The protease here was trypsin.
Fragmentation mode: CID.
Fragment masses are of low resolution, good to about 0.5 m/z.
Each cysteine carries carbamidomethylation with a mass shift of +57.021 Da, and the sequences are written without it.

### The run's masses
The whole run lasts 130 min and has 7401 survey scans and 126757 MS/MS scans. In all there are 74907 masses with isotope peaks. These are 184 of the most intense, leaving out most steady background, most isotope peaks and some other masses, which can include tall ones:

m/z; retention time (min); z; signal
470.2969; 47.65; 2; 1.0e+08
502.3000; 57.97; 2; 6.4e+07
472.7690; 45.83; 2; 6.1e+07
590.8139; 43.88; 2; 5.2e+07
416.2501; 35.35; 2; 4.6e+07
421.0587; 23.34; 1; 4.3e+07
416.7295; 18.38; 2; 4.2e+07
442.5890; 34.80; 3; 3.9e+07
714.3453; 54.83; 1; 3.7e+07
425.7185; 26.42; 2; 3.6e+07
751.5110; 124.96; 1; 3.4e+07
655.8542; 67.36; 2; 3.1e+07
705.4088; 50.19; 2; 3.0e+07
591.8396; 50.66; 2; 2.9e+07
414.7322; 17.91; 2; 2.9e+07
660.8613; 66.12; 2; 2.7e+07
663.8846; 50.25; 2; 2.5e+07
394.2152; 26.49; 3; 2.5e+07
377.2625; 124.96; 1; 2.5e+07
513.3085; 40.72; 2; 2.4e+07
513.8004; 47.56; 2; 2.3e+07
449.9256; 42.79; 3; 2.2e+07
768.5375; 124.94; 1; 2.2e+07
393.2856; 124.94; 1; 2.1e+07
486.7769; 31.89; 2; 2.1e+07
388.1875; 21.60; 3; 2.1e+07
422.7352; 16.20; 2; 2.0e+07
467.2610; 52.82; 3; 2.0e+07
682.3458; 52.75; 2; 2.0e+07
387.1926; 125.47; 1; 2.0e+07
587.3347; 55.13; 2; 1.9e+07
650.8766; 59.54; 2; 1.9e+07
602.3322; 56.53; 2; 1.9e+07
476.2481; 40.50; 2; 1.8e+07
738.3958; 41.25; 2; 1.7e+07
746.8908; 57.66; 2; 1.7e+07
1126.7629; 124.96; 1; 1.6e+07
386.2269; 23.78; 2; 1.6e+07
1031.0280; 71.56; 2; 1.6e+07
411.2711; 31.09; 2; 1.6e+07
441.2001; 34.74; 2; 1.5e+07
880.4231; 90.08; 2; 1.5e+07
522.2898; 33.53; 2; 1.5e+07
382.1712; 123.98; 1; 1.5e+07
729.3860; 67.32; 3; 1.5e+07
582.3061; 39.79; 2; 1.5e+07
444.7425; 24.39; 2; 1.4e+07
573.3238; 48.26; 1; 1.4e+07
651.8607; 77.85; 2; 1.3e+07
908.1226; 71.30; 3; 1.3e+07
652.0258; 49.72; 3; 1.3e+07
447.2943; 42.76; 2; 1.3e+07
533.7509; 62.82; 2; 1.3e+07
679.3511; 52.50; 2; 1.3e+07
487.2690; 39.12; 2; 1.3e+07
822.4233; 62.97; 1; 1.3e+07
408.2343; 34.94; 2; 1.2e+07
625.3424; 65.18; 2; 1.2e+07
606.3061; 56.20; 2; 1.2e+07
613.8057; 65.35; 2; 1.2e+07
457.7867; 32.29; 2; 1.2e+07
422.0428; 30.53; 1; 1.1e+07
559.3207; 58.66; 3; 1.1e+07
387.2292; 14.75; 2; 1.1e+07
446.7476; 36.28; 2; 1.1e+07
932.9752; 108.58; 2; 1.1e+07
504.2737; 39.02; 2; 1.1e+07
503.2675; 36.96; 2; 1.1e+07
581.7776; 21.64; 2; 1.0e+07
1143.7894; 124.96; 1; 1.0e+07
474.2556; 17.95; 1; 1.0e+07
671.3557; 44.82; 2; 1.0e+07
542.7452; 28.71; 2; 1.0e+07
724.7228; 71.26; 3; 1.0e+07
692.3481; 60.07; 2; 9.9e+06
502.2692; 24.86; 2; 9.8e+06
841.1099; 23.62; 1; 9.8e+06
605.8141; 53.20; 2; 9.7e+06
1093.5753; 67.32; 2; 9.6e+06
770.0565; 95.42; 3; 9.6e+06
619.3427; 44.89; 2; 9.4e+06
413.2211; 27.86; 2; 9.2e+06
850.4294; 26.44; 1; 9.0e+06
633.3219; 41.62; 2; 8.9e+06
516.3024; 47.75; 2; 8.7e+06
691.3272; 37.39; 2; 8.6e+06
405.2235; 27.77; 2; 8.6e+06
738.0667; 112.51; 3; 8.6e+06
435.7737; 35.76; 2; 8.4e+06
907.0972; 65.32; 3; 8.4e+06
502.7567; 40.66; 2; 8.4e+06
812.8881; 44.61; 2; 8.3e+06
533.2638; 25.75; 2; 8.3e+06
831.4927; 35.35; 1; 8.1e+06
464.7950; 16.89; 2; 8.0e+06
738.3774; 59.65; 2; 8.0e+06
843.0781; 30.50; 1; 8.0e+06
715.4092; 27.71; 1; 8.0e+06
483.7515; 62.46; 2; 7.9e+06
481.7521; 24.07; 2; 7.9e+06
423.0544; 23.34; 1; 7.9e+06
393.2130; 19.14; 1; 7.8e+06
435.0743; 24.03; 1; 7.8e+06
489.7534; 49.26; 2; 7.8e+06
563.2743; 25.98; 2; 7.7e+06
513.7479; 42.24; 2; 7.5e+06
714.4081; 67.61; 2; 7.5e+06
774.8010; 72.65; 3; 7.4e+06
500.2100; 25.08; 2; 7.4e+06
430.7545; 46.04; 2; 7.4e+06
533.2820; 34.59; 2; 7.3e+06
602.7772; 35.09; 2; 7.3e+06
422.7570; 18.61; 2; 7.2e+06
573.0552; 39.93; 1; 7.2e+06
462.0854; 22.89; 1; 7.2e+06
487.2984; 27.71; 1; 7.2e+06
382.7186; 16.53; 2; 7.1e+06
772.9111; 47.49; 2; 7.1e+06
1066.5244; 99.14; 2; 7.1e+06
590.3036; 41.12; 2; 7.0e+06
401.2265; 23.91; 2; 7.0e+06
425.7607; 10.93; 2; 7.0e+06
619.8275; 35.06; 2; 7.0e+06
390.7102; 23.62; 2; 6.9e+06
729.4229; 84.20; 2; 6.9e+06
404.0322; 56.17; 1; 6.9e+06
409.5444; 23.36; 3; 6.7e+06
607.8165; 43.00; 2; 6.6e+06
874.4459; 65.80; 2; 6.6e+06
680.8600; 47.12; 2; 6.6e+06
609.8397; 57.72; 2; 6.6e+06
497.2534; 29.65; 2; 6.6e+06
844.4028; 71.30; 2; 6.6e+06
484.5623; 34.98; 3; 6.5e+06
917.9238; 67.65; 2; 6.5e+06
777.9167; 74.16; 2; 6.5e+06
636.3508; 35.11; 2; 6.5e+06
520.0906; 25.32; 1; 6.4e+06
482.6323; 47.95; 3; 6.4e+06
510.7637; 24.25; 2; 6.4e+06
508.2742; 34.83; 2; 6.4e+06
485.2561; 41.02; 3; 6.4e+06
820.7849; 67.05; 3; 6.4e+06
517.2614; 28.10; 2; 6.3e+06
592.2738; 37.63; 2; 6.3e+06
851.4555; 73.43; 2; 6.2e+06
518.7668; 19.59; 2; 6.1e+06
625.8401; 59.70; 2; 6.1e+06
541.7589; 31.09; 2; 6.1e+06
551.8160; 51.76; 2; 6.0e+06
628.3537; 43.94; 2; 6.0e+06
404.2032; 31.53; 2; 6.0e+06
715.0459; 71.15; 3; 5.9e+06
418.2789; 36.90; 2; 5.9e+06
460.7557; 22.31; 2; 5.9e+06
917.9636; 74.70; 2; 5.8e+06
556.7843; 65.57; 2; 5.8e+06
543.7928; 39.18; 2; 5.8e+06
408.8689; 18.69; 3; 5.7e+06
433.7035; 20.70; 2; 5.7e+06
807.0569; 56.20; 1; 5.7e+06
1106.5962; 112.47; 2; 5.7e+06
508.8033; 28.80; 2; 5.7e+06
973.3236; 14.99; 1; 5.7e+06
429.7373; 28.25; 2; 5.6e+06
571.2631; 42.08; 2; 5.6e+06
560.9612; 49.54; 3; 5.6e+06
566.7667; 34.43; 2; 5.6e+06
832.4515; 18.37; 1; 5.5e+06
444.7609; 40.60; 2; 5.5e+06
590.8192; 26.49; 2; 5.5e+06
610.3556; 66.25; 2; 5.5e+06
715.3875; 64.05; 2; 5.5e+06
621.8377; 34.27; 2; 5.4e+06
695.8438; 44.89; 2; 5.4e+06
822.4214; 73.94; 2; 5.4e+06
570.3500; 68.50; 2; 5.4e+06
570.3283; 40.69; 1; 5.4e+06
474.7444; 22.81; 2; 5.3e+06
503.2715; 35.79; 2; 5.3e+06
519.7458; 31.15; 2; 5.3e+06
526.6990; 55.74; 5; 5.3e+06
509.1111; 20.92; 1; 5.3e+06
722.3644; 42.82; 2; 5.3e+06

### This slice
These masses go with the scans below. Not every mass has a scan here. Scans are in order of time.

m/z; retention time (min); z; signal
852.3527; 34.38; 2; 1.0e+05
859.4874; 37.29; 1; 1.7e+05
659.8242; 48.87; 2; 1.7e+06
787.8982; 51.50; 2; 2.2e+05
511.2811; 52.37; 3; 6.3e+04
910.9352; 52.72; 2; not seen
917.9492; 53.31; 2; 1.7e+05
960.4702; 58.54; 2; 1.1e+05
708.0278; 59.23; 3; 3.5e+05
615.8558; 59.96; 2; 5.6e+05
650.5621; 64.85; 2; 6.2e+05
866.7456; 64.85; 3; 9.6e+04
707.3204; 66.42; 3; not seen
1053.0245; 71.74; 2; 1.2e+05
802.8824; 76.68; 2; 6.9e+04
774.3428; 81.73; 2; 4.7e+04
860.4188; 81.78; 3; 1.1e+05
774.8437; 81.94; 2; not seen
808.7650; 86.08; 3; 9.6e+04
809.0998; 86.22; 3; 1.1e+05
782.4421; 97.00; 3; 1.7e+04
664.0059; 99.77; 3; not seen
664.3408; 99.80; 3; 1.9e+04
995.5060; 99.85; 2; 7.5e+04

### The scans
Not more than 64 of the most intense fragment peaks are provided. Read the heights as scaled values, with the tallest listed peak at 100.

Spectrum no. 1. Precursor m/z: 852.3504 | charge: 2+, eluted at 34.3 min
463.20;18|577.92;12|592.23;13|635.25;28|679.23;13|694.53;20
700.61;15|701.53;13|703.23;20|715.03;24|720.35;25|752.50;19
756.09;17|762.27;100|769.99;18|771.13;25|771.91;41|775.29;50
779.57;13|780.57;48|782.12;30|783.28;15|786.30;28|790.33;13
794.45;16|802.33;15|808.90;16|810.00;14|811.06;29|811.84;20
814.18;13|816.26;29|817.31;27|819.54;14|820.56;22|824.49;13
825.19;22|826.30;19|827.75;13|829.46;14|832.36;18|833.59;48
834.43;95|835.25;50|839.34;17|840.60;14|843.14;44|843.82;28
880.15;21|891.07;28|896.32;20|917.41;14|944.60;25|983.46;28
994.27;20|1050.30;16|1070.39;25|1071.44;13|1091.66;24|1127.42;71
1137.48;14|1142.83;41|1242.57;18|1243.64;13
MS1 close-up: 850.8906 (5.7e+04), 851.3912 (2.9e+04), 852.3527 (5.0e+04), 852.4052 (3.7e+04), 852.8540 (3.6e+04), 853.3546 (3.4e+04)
Plausible peptides:
#1 SGGGGGGFGSSGGFGDSGSGR [secure]
Labelled peaks:
463.20 → y5
635.25 → y7
703.23 → b10-H2O
780.57 → y19 2+
790.33 → b11-H2O
808.90 → y20 2+
839.34 → y9
843.14 → precursor-H2O 2+
896.32 → y10
983.46 → y11
1070.39 → y12
1071.44 → y12 13C
1127.42 → y13

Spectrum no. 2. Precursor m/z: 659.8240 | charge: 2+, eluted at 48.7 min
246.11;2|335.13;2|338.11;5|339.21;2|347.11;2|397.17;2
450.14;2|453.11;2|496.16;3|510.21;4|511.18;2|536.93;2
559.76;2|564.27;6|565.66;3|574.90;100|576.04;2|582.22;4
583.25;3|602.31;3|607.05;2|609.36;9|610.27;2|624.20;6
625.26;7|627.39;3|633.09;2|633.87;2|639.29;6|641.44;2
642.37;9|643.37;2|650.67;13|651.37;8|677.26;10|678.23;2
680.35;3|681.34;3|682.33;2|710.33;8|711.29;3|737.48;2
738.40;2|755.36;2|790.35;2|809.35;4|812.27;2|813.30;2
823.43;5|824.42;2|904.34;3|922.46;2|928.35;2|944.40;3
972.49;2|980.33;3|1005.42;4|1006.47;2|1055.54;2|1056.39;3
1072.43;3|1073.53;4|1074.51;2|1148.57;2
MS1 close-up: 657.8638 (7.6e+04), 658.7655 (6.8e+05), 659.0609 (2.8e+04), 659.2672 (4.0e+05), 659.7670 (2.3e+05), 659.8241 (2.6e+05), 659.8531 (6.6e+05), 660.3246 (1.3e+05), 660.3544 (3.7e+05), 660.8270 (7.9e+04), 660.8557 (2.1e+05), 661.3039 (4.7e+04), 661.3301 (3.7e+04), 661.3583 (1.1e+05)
Plausible peptides:
#1 EAITNIINDCR [secure]
Labelled peaks:
564.27 → y4
624.20 → b6-H2O
625.26 → b6-NH3
642.37 → b6
643.37 → b6 13C
650.67 → precursor-H2O 2+
677.26 → y5
678.23 → y5 13C
737.48 → b7-H2O
790.35 → y6
904.34 → y7
1005.42 → y8
1006.47 → y8 13C

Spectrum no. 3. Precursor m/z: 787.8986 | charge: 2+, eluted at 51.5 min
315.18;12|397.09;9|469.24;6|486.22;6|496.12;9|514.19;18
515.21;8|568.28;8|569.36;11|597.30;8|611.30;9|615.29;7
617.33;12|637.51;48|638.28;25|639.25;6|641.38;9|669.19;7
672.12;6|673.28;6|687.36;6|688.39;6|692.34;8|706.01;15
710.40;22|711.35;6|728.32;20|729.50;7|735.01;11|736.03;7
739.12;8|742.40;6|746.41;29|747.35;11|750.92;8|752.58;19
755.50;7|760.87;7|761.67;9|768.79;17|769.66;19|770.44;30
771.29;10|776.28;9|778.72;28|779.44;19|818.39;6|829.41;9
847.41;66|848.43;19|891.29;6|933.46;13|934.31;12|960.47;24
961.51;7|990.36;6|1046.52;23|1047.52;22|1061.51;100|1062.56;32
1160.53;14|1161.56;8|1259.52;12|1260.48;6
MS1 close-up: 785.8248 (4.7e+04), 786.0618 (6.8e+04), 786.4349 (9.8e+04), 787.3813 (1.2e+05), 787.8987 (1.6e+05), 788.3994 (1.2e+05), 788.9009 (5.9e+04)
Plausible peptides:
#1 EGDLVTITNQDELK [probable]
Labelled peaks:
397.09 → b4-H2O
496.12 → b5-H2O
514.19 → b5
515.21 → b5 13C
597.30 → b6-H2O
637.51 → y11 2+
710.40 → b7-H2O
728.32 → b7
729.50 → b7 13C
746.41 → y6
747.35 → y6 13C
778.72 → precursor-H2O 2+
829.41 → b8
847.41 → y7
848.43 → y7 13C
960.47 → y8
961.51 → y8 13C
1061.51 → y9
1062.56 → y9 13C
1160.53 → y10
1161.56 → y10 13C

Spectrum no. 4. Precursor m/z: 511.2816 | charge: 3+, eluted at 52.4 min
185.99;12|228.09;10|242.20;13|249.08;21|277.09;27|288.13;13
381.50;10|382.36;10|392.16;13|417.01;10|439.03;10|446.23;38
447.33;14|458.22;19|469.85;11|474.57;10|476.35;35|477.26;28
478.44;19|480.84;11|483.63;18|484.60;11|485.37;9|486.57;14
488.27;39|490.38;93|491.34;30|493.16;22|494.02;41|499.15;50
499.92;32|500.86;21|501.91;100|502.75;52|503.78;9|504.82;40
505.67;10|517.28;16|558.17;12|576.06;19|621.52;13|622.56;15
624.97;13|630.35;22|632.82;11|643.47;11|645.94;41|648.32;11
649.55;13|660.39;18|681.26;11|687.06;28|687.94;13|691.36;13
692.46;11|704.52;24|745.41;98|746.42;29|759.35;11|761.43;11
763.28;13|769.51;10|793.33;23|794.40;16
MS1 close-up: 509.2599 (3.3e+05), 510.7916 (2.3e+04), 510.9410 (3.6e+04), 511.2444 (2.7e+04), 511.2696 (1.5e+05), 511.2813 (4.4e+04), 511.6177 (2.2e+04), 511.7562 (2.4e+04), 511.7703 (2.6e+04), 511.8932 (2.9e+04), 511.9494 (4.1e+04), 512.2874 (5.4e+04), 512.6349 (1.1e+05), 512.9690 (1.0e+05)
Plausible peptides:
#1 LKPVIAFDCAEIR [probable]
Labelled peaks:
242.20 → b2
288.13 → y2
382.36 → y6 2+
488.27 → y4
622.56 → b6
645.94 → y11 2+
648.32 → y5
763.28 → y6
769.51 → b7

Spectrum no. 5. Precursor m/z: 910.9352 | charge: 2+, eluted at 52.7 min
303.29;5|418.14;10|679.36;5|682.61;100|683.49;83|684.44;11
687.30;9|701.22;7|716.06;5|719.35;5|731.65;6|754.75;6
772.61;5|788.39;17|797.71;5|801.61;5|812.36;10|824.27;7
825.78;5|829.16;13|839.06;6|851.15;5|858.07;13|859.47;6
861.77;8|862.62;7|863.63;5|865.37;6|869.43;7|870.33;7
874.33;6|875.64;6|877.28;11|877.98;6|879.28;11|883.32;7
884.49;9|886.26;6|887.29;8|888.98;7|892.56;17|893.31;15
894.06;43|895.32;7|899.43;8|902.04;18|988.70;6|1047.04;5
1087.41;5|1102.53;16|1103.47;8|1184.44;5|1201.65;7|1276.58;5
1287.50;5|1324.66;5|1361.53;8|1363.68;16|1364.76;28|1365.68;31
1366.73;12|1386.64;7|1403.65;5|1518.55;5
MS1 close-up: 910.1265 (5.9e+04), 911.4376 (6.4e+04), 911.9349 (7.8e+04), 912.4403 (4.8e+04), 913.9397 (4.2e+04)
Plausible peptides:
#1 INMTCVNAETGLVDQR [secure]
Labelled peaks:
418.14 → y3
687.30 → y6
701.22 → b6-H2O
719.35 → b6
788.39 → y7
886.26 → b8-H2O
887.29 → b8-NH3
899.43 → y8-H2O
902.04 → precursor-H2O 2+
1102.53 → y10
1103.47 → y10 13C
1201.65 → y11
1276.58 → a12
1287.50 → b12-NH3
1361.53 → y12
1386.64 → b13-NH3
1403.65 → b13
1518.55 → b14

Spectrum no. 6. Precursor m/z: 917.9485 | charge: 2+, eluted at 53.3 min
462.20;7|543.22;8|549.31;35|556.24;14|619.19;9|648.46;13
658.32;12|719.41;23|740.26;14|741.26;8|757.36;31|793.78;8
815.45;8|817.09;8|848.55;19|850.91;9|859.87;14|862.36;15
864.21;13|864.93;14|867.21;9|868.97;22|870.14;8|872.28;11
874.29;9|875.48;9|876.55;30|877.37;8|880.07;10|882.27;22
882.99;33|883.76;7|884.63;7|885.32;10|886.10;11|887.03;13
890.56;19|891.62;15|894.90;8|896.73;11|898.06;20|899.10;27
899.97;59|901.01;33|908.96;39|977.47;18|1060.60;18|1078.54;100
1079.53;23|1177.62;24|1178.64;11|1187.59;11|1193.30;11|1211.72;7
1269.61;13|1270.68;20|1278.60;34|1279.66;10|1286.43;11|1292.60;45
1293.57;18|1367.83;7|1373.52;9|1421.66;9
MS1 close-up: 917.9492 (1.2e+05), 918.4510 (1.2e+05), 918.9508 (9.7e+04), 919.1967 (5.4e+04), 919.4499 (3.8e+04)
Plausible peptides:
#1 LGENEDVTEEAVSTTLK [secure]
Labelled peaks:
462.20 → y4
543.22 → b5
549.31 → y5
648.46 → y6
658.32 → b6
719.41 → y7
740.26 → b7-NH3
741.26 → b7-NH3 13C
757.36 → b7
848.55 → y8
908.96 → precursor-H2O 2+
977.47 → y9
1078.54 → y10
1079.53 → y10 13C
1177.62 → y11
1178.64 → y11 13C
1187.59 → b11
1269.61 → b12-NH3
1286.43 → b12
1292.60 → y12
1293.57 → y12 13C
1373.52 → b13
1421.66 → y13

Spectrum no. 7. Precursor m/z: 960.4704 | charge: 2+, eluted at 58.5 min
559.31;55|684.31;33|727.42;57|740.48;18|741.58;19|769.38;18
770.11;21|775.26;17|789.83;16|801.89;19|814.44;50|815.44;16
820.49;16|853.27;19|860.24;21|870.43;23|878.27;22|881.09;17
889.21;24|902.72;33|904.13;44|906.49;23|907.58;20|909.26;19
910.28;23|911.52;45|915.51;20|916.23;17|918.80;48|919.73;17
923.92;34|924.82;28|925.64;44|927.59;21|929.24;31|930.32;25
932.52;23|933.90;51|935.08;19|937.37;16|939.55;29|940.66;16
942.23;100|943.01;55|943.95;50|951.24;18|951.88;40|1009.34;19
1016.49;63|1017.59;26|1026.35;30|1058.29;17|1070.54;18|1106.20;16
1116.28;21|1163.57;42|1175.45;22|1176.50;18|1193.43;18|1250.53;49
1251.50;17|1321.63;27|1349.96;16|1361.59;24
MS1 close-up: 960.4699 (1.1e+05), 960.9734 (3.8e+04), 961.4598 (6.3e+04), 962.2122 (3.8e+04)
Plausible peptides:
#1 QIDELASFSDSPAPSVTR [probable]
Labelled peaks:
559.31 → y5
727.42 → y7
814.44 → y8
815.44 → y8 13C
1016.49 → y10
1017.59 → y10 13C
1163.57 → y11
1175.45 → b11-H2O
1193.43 → b11
1250.53 → y12
1251.50 → y12 13C
1321.63 → y13
1361.59 → b13

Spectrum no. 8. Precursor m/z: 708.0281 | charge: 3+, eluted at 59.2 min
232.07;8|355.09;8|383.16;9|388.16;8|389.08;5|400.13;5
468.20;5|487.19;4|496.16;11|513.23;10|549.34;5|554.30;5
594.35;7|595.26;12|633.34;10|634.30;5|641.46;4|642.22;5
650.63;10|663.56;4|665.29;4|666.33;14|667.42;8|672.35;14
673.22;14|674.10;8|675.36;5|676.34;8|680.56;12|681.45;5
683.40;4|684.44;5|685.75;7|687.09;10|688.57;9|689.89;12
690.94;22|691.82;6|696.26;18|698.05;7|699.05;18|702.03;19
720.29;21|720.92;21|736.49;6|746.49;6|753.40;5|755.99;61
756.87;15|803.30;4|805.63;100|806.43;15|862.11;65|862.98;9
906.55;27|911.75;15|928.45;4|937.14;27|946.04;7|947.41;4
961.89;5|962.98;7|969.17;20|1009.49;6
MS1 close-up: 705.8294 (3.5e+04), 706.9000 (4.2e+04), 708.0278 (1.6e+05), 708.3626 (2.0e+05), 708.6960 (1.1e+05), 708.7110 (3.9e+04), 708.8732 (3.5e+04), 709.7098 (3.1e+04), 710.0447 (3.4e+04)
Plausible peptides:
#1 QGDVIVAPAGSIMHLANTDGR [probable]
Labelled peaks:
232.07 → y2
383.16 → b4-NH3
400.13 → b4
496.16 → b5-NH3
513.23 → b5
594.35 → b6-H2O
595.26 → b6-NH3
633.34 → y6
634.30 → y6 13C
666.33 → b7-NH3
667.42 → b7-NH3 13C
683.40 → b7
702.03 → precursor-H2O 3+
720.29 → y14 2+
746.49 → y7
755.99 → y15 2+
805.63 → y16 2+
862.11 → y17 2+
911.75 → y18 2+
937.14 → b19-H2O 2+
946.04 → b19 2+
969.17 → y19 2+

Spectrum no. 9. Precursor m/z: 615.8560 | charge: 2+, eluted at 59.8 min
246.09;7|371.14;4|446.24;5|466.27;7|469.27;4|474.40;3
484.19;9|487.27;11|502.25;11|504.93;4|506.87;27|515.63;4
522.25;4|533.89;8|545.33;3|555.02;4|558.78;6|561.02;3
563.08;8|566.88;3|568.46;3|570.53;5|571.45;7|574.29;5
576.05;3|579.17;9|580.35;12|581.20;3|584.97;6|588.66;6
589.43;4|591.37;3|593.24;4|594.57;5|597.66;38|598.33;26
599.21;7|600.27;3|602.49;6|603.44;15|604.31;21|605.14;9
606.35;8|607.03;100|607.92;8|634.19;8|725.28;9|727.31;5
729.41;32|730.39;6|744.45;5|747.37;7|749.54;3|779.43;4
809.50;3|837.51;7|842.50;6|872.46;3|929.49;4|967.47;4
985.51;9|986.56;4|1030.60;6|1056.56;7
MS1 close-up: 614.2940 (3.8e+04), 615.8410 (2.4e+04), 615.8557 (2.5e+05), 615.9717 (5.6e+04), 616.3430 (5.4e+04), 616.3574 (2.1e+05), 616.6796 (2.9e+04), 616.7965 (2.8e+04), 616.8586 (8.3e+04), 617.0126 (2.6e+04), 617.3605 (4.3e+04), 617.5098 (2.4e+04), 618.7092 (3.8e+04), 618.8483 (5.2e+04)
Plausible peptides:
#1 ISTSLIEQLAR [secure]
Labelled peaks:
246.09 → y2
371.14 → b4-H2O
469.27 → y4-H2O
484.19 → b5-H2O
487.27 → y4
502.25 → b5
506.87 → y9-H2O 2+
598.33 → y5-H2O
607.03 → precursor-H2O 2+
729.41 → y6
730.39 → y6 13C
744.45 → b7
842.50 → y7
872.46 → b8
929.49 → y8
967.47 → b9-H2O
985.51 → b9
986.56 → b9 13C
1030.60 → y9
1056.56 → b10

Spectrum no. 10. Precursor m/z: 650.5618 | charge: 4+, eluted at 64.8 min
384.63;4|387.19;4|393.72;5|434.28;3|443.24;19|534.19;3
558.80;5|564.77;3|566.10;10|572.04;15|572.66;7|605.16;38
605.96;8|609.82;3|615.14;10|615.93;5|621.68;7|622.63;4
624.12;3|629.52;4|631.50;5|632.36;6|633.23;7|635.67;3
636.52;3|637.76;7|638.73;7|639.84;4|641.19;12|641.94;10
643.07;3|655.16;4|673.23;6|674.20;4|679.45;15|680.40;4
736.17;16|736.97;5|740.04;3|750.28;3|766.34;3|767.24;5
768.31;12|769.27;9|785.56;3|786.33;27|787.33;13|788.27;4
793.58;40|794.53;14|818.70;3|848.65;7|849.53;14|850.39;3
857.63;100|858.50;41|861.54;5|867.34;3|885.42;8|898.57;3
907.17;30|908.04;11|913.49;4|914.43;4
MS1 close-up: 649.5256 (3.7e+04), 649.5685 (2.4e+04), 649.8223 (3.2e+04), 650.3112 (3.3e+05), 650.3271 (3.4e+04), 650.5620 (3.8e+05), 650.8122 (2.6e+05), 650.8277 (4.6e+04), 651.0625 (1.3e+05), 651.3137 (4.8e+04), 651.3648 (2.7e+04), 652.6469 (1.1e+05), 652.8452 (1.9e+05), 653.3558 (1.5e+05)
Plausible peptides:
#1 NPDDSGSIVQDLQISTMFTHHQK isolated at M+1 [probable]
Labelled peaks:
443.24 → b9 2+
572.04 → y14 3+
605.16 → y15 3+
673.23 → b7
679.45 → y11 2+
736.17 → y12 2+
768.31 → b8-H2O
786.33 → b8
787.33 → b8 13C
793.58 → y13 2+
857.63 → y14 2+
885.42 → b9
907.17 → y15 2+

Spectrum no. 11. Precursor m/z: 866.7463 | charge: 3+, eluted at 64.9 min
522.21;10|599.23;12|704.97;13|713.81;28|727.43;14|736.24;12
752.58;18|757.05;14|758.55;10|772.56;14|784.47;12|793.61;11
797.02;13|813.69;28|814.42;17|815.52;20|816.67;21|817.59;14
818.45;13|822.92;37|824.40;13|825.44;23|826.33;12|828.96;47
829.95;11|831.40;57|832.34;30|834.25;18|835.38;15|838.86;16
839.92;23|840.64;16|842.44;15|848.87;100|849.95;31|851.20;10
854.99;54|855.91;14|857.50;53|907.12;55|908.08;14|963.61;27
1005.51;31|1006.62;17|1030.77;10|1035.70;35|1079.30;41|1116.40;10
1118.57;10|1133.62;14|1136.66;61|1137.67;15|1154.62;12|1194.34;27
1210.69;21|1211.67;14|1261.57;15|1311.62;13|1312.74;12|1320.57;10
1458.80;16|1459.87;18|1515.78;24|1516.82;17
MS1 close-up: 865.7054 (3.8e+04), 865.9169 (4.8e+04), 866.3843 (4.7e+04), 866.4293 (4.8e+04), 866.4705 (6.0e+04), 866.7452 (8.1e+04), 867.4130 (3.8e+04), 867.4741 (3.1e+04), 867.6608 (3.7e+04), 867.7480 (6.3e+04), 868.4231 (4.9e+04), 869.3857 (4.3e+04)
Plausible peptides:
#1 NPDDSGSIVQDLQISTMFTHHQK [secure]
Labelled peaks:
736.24 → y12 2+
793.61 → y13 2+
828.96 → y22 3+
857.50 → y14 2+
907.12 → y15 2+
963.61 → y16 2+
1035.70 → y18 2+
1079.30 → y19 2+
1116.40 → y9
1136.66 → y20 2+
1194.34 → y21 2+

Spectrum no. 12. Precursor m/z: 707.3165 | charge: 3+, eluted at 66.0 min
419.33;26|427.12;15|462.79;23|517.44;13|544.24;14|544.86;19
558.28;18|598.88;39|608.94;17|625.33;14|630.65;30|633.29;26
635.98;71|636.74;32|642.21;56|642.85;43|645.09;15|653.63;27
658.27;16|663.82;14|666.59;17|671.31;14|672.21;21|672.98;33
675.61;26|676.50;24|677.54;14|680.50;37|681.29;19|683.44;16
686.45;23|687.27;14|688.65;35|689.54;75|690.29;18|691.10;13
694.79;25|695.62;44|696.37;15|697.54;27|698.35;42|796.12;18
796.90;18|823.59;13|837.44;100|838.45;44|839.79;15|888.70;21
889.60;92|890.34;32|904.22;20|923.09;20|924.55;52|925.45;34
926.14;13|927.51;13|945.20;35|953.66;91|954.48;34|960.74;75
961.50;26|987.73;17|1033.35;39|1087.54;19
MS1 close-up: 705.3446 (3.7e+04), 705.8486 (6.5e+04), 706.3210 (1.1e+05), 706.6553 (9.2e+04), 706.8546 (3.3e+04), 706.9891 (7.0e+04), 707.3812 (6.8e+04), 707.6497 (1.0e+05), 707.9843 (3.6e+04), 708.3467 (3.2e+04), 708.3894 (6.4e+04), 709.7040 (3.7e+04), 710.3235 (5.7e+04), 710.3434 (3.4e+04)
Plausible peptides:
#1 KDDDDSDIEYSPFFGIEK [secure]
Labelled peaks:
419.33 → y7 2+
517.44 → b9 2+
544.24 → y9 2+
598.88 → b10 2+
608.94 → y10 2+
642.21 → b11 2+
658.27 → b6-H2O
837.44 → y7
838.45 → y7 13C
904.22 → b8
923.09 → b16 2+
924.55 → y8
925.45 → y8 13C
987.73 → b17 2+ or y17-H2O 2+
1033.35 → b9
1087.54 → y9

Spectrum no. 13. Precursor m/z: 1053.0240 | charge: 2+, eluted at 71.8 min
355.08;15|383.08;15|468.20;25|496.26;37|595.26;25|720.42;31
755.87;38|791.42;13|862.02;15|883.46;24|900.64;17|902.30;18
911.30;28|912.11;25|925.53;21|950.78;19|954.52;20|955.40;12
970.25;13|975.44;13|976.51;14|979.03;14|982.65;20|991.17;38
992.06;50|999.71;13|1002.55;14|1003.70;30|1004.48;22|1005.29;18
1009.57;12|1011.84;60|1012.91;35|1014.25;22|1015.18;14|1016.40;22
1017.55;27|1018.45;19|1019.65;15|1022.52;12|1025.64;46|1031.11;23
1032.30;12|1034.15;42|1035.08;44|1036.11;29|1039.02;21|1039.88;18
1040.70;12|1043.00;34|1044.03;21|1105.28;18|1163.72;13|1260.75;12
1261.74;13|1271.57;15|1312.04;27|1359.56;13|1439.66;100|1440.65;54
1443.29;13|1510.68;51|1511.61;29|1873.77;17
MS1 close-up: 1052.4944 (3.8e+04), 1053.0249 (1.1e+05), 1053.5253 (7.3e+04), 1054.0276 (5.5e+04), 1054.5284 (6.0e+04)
Against scan 8, this peptide measures about 17.03 Da lighter. The peaks in common include that scan's y14 2+, y15 2+ and y17 2+. Moved by the same mass: that scan's b4 to 383.08, b5 to 496.26.
Plausible peptides:
#1 [-17.0265]-QGDVIVAPAGSIMHLANTDGR [secure]
Labelled peaks:
355.08 → a4
383.08 → b4
468.20 → a5
496.26 → b5
595.26 → b6
720.42 → y14 2+
755.87 → y15 2+
862.02 → y17 2+
883.46 → y8
1271.57 → y12
1359.56 → b14
1439.66 → y14
1440.65 → y14 13C
1510.68 → y15
1511.61 → y15 13C
1873.77 → b19

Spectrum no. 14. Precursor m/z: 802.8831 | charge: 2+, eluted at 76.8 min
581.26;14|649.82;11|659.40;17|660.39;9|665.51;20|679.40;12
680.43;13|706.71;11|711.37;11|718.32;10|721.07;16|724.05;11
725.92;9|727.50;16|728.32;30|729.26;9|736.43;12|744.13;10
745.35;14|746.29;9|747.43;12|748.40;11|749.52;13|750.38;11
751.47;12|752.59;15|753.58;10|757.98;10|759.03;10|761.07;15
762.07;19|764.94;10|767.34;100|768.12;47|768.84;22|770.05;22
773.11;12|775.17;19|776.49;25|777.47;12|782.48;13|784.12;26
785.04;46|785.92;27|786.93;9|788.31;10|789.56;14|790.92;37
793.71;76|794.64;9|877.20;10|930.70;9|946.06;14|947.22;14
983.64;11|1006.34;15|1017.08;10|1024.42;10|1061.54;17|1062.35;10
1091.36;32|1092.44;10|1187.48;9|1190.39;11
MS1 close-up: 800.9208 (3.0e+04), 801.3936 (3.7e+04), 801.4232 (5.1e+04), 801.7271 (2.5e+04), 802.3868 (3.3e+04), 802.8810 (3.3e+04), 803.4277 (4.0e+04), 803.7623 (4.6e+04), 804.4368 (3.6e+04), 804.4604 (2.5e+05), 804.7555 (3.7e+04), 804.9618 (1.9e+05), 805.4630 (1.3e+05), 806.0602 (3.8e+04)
Plausible peptides:
#1 TSILEDFAFYENR [secure]
Labelled peaks:
581.26 → y4
659.40 → b6
660.39 → b6 13C
728.32 → y5
729.26 → y5 13C
752.59 → y12 2+
793.71 → precursor-H2O 2+
1024.42 → b9
1061.54 → y8
1062.35 → y8 13C
1187.48 → b10
1190.39 → y9

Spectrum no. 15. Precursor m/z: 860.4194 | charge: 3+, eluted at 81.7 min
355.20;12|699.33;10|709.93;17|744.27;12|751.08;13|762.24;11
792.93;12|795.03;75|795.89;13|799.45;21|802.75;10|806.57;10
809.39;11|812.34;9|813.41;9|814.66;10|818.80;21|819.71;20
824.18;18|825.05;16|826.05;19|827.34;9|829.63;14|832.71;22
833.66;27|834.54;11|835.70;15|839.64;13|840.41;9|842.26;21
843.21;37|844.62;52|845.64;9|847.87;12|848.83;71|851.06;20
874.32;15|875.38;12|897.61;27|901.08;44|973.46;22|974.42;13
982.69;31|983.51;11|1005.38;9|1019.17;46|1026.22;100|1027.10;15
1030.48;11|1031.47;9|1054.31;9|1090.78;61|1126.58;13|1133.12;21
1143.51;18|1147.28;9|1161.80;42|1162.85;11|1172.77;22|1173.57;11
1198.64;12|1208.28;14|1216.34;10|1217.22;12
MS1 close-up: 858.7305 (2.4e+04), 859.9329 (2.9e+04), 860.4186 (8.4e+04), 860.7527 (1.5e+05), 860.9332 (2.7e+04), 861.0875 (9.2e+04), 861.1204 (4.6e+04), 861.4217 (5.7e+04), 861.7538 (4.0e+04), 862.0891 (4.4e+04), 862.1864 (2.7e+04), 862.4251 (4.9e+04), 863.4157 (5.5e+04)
Plausible peptides:
#1 QEAAESYLVGLFEDTNLCAIHAK [secure]
Labelled peaks:
355.20 → y3
699.33 → y6
709.93 → y12 2+
795.03 → y14 2+
812.34 → y7
827.34 → b15 2+
844.62 → y15 2+
874.32 → b8-H2O
901.08 → y16 2+
973.46 → b9-H2O or y17-H2O 2+
982.69 → y17 2+
1026.22 → y18 2+
1030.48 → b10-H2O
1031.47 → b10-H2O 13C
1090.78 → y19 2+
1161.80 → y21 2+
1217.22 → b22 2+ or y22-H2O 2+

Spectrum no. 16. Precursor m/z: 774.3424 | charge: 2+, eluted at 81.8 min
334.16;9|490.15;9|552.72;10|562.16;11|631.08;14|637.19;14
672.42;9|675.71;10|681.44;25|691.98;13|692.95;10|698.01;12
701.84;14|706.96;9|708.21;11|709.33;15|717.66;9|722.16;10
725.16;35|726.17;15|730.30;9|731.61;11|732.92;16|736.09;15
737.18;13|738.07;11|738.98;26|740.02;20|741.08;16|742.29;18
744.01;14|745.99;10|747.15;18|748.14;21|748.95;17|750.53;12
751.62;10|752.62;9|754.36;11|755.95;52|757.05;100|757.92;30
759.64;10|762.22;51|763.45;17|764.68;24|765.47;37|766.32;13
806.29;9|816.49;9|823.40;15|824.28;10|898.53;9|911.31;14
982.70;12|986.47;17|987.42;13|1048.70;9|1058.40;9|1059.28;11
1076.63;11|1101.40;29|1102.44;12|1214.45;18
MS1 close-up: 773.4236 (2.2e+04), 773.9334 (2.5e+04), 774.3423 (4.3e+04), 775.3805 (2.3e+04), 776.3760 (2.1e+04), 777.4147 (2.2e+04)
Plausible peptides:
#1 DAFIDYWFNDNK [secure]
Labelled peaks:
334.16 → b3
490.15 → y4
562.16 → b5
637.19 → y5
681.44 → y10 2+
725.16 → b6
726.17 → b6 13C
765.47 → precursor-H2O 2+
823.40 → y6
824.28 → y6 13C
911.31 → b7
986.47 → y7
987.42 → y7 13C
1058.40 → b8
1101.40 → y8
1102.44 → y8 13C
1214.45 → y9

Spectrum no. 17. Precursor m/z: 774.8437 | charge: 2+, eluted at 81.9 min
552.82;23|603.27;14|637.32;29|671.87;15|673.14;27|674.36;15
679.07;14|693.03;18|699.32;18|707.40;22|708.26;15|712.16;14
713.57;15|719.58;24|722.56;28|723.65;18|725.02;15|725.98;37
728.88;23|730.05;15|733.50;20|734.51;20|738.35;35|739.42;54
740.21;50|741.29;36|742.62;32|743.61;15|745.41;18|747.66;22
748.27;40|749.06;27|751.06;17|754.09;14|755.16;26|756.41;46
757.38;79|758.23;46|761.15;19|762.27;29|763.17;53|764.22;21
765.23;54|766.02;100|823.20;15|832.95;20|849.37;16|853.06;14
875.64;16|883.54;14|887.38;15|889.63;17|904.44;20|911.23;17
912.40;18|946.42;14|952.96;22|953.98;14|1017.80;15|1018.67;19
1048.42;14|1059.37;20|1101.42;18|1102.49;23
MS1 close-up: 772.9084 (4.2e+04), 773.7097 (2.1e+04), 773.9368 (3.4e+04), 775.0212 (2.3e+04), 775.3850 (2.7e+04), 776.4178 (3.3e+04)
Plausible peptides: unidentified

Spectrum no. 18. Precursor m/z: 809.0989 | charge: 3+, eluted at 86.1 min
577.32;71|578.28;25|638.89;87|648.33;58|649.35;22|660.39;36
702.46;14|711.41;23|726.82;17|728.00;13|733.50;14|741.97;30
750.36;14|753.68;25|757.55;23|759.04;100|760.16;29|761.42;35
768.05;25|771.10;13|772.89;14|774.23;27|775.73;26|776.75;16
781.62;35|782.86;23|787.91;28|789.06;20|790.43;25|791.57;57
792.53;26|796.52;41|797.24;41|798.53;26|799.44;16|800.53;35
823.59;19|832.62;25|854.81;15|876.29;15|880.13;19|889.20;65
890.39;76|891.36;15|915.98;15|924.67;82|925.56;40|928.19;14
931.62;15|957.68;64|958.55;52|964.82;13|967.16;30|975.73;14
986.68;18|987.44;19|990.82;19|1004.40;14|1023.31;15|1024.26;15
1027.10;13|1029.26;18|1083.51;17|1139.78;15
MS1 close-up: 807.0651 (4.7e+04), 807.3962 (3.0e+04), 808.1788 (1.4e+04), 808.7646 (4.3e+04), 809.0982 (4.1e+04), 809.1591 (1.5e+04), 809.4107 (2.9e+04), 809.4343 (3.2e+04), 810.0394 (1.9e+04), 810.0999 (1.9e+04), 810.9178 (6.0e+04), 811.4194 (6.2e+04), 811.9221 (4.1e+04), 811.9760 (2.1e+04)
Plausible peptides:
#1 VGGFIAETFQGVGGTIELAPGYLK isolated at M+1 [probable]
Labelled peaks:
577.32 → y5
578.28 → y5 13C
648.33 → y6
649.35 → y6 13C
711.41 → b15 2+
759.04 → b16-H2O 2+
761.42 → y7
768.05 → b16 2+
832.62 → b17 2+
889.20 → b18 2+
890.39 → y8
891.36 → y8 13C
924.67 → b19 2+
1139.78 → b23 2+

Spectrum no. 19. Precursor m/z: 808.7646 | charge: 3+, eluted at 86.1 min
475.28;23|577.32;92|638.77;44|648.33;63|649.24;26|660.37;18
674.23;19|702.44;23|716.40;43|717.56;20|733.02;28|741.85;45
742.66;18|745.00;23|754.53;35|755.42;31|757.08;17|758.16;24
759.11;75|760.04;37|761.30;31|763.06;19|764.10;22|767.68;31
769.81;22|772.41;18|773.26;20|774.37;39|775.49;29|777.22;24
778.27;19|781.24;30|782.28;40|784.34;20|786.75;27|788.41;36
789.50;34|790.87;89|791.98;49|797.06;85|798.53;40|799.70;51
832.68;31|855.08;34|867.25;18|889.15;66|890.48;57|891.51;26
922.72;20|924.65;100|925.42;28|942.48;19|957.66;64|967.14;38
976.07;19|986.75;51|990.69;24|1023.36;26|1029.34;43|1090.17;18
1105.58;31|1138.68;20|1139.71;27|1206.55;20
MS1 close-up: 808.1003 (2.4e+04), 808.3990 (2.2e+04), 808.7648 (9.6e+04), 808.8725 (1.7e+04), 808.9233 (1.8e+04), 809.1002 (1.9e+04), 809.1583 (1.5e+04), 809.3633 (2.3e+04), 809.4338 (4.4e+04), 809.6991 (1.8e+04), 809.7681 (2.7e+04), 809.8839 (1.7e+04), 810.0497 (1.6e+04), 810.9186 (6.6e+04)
Plausible peptides:
#1 VGGFIAETFQGVGGTIELAPGYLK [probable]
Labelled peaks:
577.32 → y5
648.33 → y6
649.24 → y6 13C
674.23 → b7
702.44 → b15-H2O 2+
759.11 → b16-H2O 2+
761.30 → y7
832.68 → b17 2+
889.15 → b18 2+
890.48 → y8
891.51 → y8 13C
924.65 → b19 2+
976.07 → y19 2+
1139.71 → b23 2+
1206.55 → b12

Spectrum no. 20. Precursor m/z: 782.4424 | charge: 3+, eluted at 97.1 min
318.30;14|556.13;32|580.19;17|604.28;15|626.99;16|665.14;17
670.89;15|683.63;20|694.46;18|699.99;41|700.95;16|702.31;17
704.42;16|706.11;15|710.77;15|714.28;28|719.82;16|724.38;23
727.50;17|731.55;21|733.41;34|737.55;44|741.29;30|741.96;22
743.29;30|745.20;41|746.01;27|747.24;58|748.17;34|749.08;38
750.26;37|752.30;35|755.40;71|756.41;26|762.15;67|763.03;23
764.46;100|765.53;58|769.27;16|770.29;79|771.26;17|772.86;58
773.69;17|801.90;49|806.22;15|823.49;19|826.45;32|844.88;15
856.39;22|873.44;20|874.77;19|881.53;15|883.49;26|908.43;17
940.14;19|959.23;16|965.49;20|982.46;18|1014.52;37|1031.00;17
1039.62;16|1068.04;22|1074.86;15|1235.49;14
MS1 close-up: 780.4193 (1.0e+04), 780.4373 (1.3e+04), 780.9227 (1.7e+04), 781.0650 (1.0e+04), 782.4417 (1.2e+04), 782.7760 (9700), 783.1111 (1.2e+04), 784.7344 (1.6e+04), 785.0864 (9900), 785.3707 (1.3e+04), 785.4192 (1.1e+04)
Plausible peptides:
#1 ILGLALLEPVLDQNLYYVGNK [probable]
Labelled peaks:
318.30 → y3
580.19 → y5
694.46 → b7
743.29 → y6
745.20 → b14 2+
762.15 → y13 2+
801.90 → b15 2+
823.49 → b8
826.45 → y14 2+
856.39 → y7
965.49 → b17 2+
1014.52 → b18 2+

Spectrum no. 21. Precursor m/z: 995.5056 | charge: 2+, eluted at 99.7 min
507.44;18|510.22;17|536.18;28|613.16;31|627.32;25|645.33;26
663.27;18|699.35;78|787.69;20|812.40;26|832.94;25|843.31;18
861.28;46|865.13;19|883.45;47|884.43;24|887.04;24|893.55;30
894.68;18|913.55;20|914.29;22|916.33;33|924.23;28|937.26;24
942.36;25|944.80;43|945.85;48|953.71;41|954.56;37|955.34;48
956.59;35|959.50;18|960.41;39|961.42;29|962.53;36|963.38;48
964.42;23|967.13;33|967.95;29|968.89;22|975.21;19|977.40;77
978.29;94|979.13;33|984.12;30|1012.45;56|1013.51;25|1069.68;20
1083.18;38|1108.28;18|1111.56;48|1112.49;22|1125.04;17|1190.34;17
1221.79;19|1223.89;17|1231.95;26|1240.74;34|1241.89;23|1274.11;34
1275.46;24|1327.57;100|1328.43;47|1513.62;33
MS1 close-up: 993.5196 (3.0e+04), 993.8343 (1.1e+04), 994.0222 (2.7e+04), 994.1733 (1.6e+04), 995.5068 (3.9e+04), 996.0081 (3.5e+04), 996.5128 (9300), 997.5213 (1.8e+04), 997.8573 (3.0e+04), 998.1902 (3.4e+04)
Plausible peptides:
#1 ETVFSVSEVEALYELFK [secure]
Labelled peaks:
536.18 → y4 or a5
645.33 → b6-H2O
663.27 → b6
699.35 → y5
812.40 → y6
883.45 → y7
884.43 → y7 13C
960.41 → b9-H2O
961.42 → b9-H2O 13C
978.29 → b9
979.13 → b9 13C
1012.45 → y8
1013.51 → y8 13C
1111.56 → y9
1112.49 → y9 13C
1240.74 → y10
1241.89 → y10 13C
1327.57 → y11
1328.43 → y11 13C
1513.62 → y13

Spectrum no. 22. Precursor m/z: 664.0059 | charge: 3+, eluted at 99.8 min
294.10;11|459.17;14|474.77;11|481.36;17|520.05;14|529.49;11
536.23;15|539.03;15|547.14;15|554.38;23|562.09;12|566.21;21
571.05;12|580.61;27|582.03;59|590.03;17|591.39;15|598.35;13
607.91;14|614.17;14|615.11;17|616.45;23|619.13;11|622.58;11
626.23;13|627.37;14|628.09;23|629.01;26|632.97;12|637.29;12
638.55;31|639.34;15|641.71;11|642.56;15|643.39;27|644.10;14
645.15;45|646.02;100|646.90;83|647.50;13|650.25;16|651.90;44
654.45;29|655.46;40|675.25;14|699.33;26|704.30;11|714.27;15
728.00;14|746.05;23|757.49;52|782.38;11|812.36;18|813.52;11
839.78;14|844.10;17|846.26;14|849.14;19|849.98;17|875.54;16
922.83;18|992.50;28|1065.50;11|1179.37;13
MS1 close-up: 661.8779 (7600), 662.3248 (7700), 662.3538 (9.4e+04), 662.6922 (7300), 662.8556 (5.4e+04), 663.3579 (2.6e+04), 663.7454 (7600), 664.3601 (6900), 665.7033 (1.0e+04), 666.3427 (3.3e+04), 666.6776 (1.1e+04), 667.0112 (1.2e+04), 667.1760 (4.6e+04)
Plausible peptides:
#1 ETVFSVSEVEALYELFK [probable]
Labelled peaks:
294.10 → y2
459.17 → b4-H2O
536.23 → y4
554.38 → b10 2+
590.03 → b11 2+
646.02 → b12 2+
655.46 → y11-H2O 2+
699.33 → y5
714.27 → y12 2+
728.00 → b13 2+
757.49 → y13 2+
812.36 → y6
813.52 → y6 13C
849.14 → b15 2+

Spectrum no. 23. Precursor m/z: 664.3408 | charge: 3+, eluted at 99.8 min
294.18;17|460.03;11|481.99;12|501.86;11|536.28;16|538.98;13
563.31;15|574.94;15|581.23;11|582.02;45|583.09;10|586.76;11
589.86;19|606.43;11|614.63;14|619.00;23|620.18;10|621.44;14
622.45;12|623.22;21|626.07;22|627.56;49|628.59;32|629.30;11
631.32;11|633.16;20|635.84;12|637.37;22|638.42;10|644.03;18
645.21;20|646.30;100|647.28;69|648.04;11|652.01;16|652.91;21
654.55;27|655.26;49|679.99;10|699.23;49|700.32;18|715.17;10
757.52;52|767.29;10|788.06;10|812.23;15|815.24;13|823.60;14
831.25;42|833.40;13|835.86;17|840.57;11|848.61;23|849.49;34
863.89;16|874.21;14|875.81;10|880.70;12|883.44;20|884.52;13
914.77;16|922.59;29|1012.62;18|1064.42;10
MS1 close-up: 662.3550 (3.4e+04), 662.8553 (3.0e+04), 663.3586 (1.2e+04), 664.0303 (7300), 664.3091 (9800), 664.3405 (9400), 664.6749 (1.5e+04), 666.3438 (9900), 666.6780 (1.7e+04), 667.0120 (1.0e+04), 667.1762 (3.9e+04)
Plausible peptides:
#1 ETVFSVSEVEALYELFK isolated at M+1 [probable]
#2 DTVFSVSEIEALYELFK isolated at M+1 [outside chance]
The fragments do not clearly separate these candidates.
Labelled peaks under the best match:
294.18 → y2
536.28 → y4
589.86 → b11 2+
645.21 → b6-H2O
646.30 → b12 2+
699.23 → y5
700.32 → y5 13C
757.52 → y13 2+
812.23 → y6
831.25 → y14 2+
880.70 → y15 2+
883.44 → y7
884.52 → y7 13C
1012.62 → y8

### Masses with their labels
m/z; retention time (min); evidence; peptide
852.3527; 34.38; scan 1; SGGGGGGFGSSGGFGDSGSGR
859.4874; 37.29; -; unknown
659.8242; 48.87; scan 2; EAITNIINDCR
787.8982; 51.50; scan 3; EGDLVTITNQDELK
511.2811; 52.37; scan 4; LKPVIAFDCAEIR
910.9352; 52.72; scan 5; INMTCVNAETGLVDQR
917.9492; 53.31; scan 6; LGENEDVTEEAVSTTLK
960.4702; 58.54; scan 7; QIDELASFSDSPAPSVTR
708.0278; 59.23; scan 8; QGDVIVAPAGSIMHLANTDGR
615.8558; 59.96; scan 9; ISTSLIEQLAR
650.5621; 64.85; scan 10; NPDDSGSIVQDLQISTMFTHHQK isolated at M+1
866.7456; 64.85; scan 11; NPDDSGSIVQDLQISTMFTHHQK
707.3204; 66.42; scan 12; KDDDDSDIEYSPFFGIEK
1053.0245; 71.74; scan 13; [-17.0265]-QGDVIVAPAGSIMHLANTDGR
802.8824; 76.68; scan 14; TSILEDFAFYENR
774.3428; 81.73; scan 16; DAFIDYWFNDNK
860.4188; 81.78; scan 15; QEAAESYLVGLFEDTNLCAIHAK
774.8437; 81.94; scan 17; unknown
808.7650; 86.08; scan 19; VGGFIAETFQGVGGTIELAPGYLK
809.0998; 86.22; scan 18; VGGFIAETFQGVGGTIELAPGYLK isolated at M+1
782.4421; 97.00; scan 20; ILGLALLEPVLDQNLYYVGNK
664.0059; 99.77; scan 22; ETVFSVSEVEALYELFK
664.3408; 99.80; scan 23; ETVFSVSEVEALYELFK isolated at M+1
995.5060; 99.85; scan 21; ETVFSVSEVEALYELFK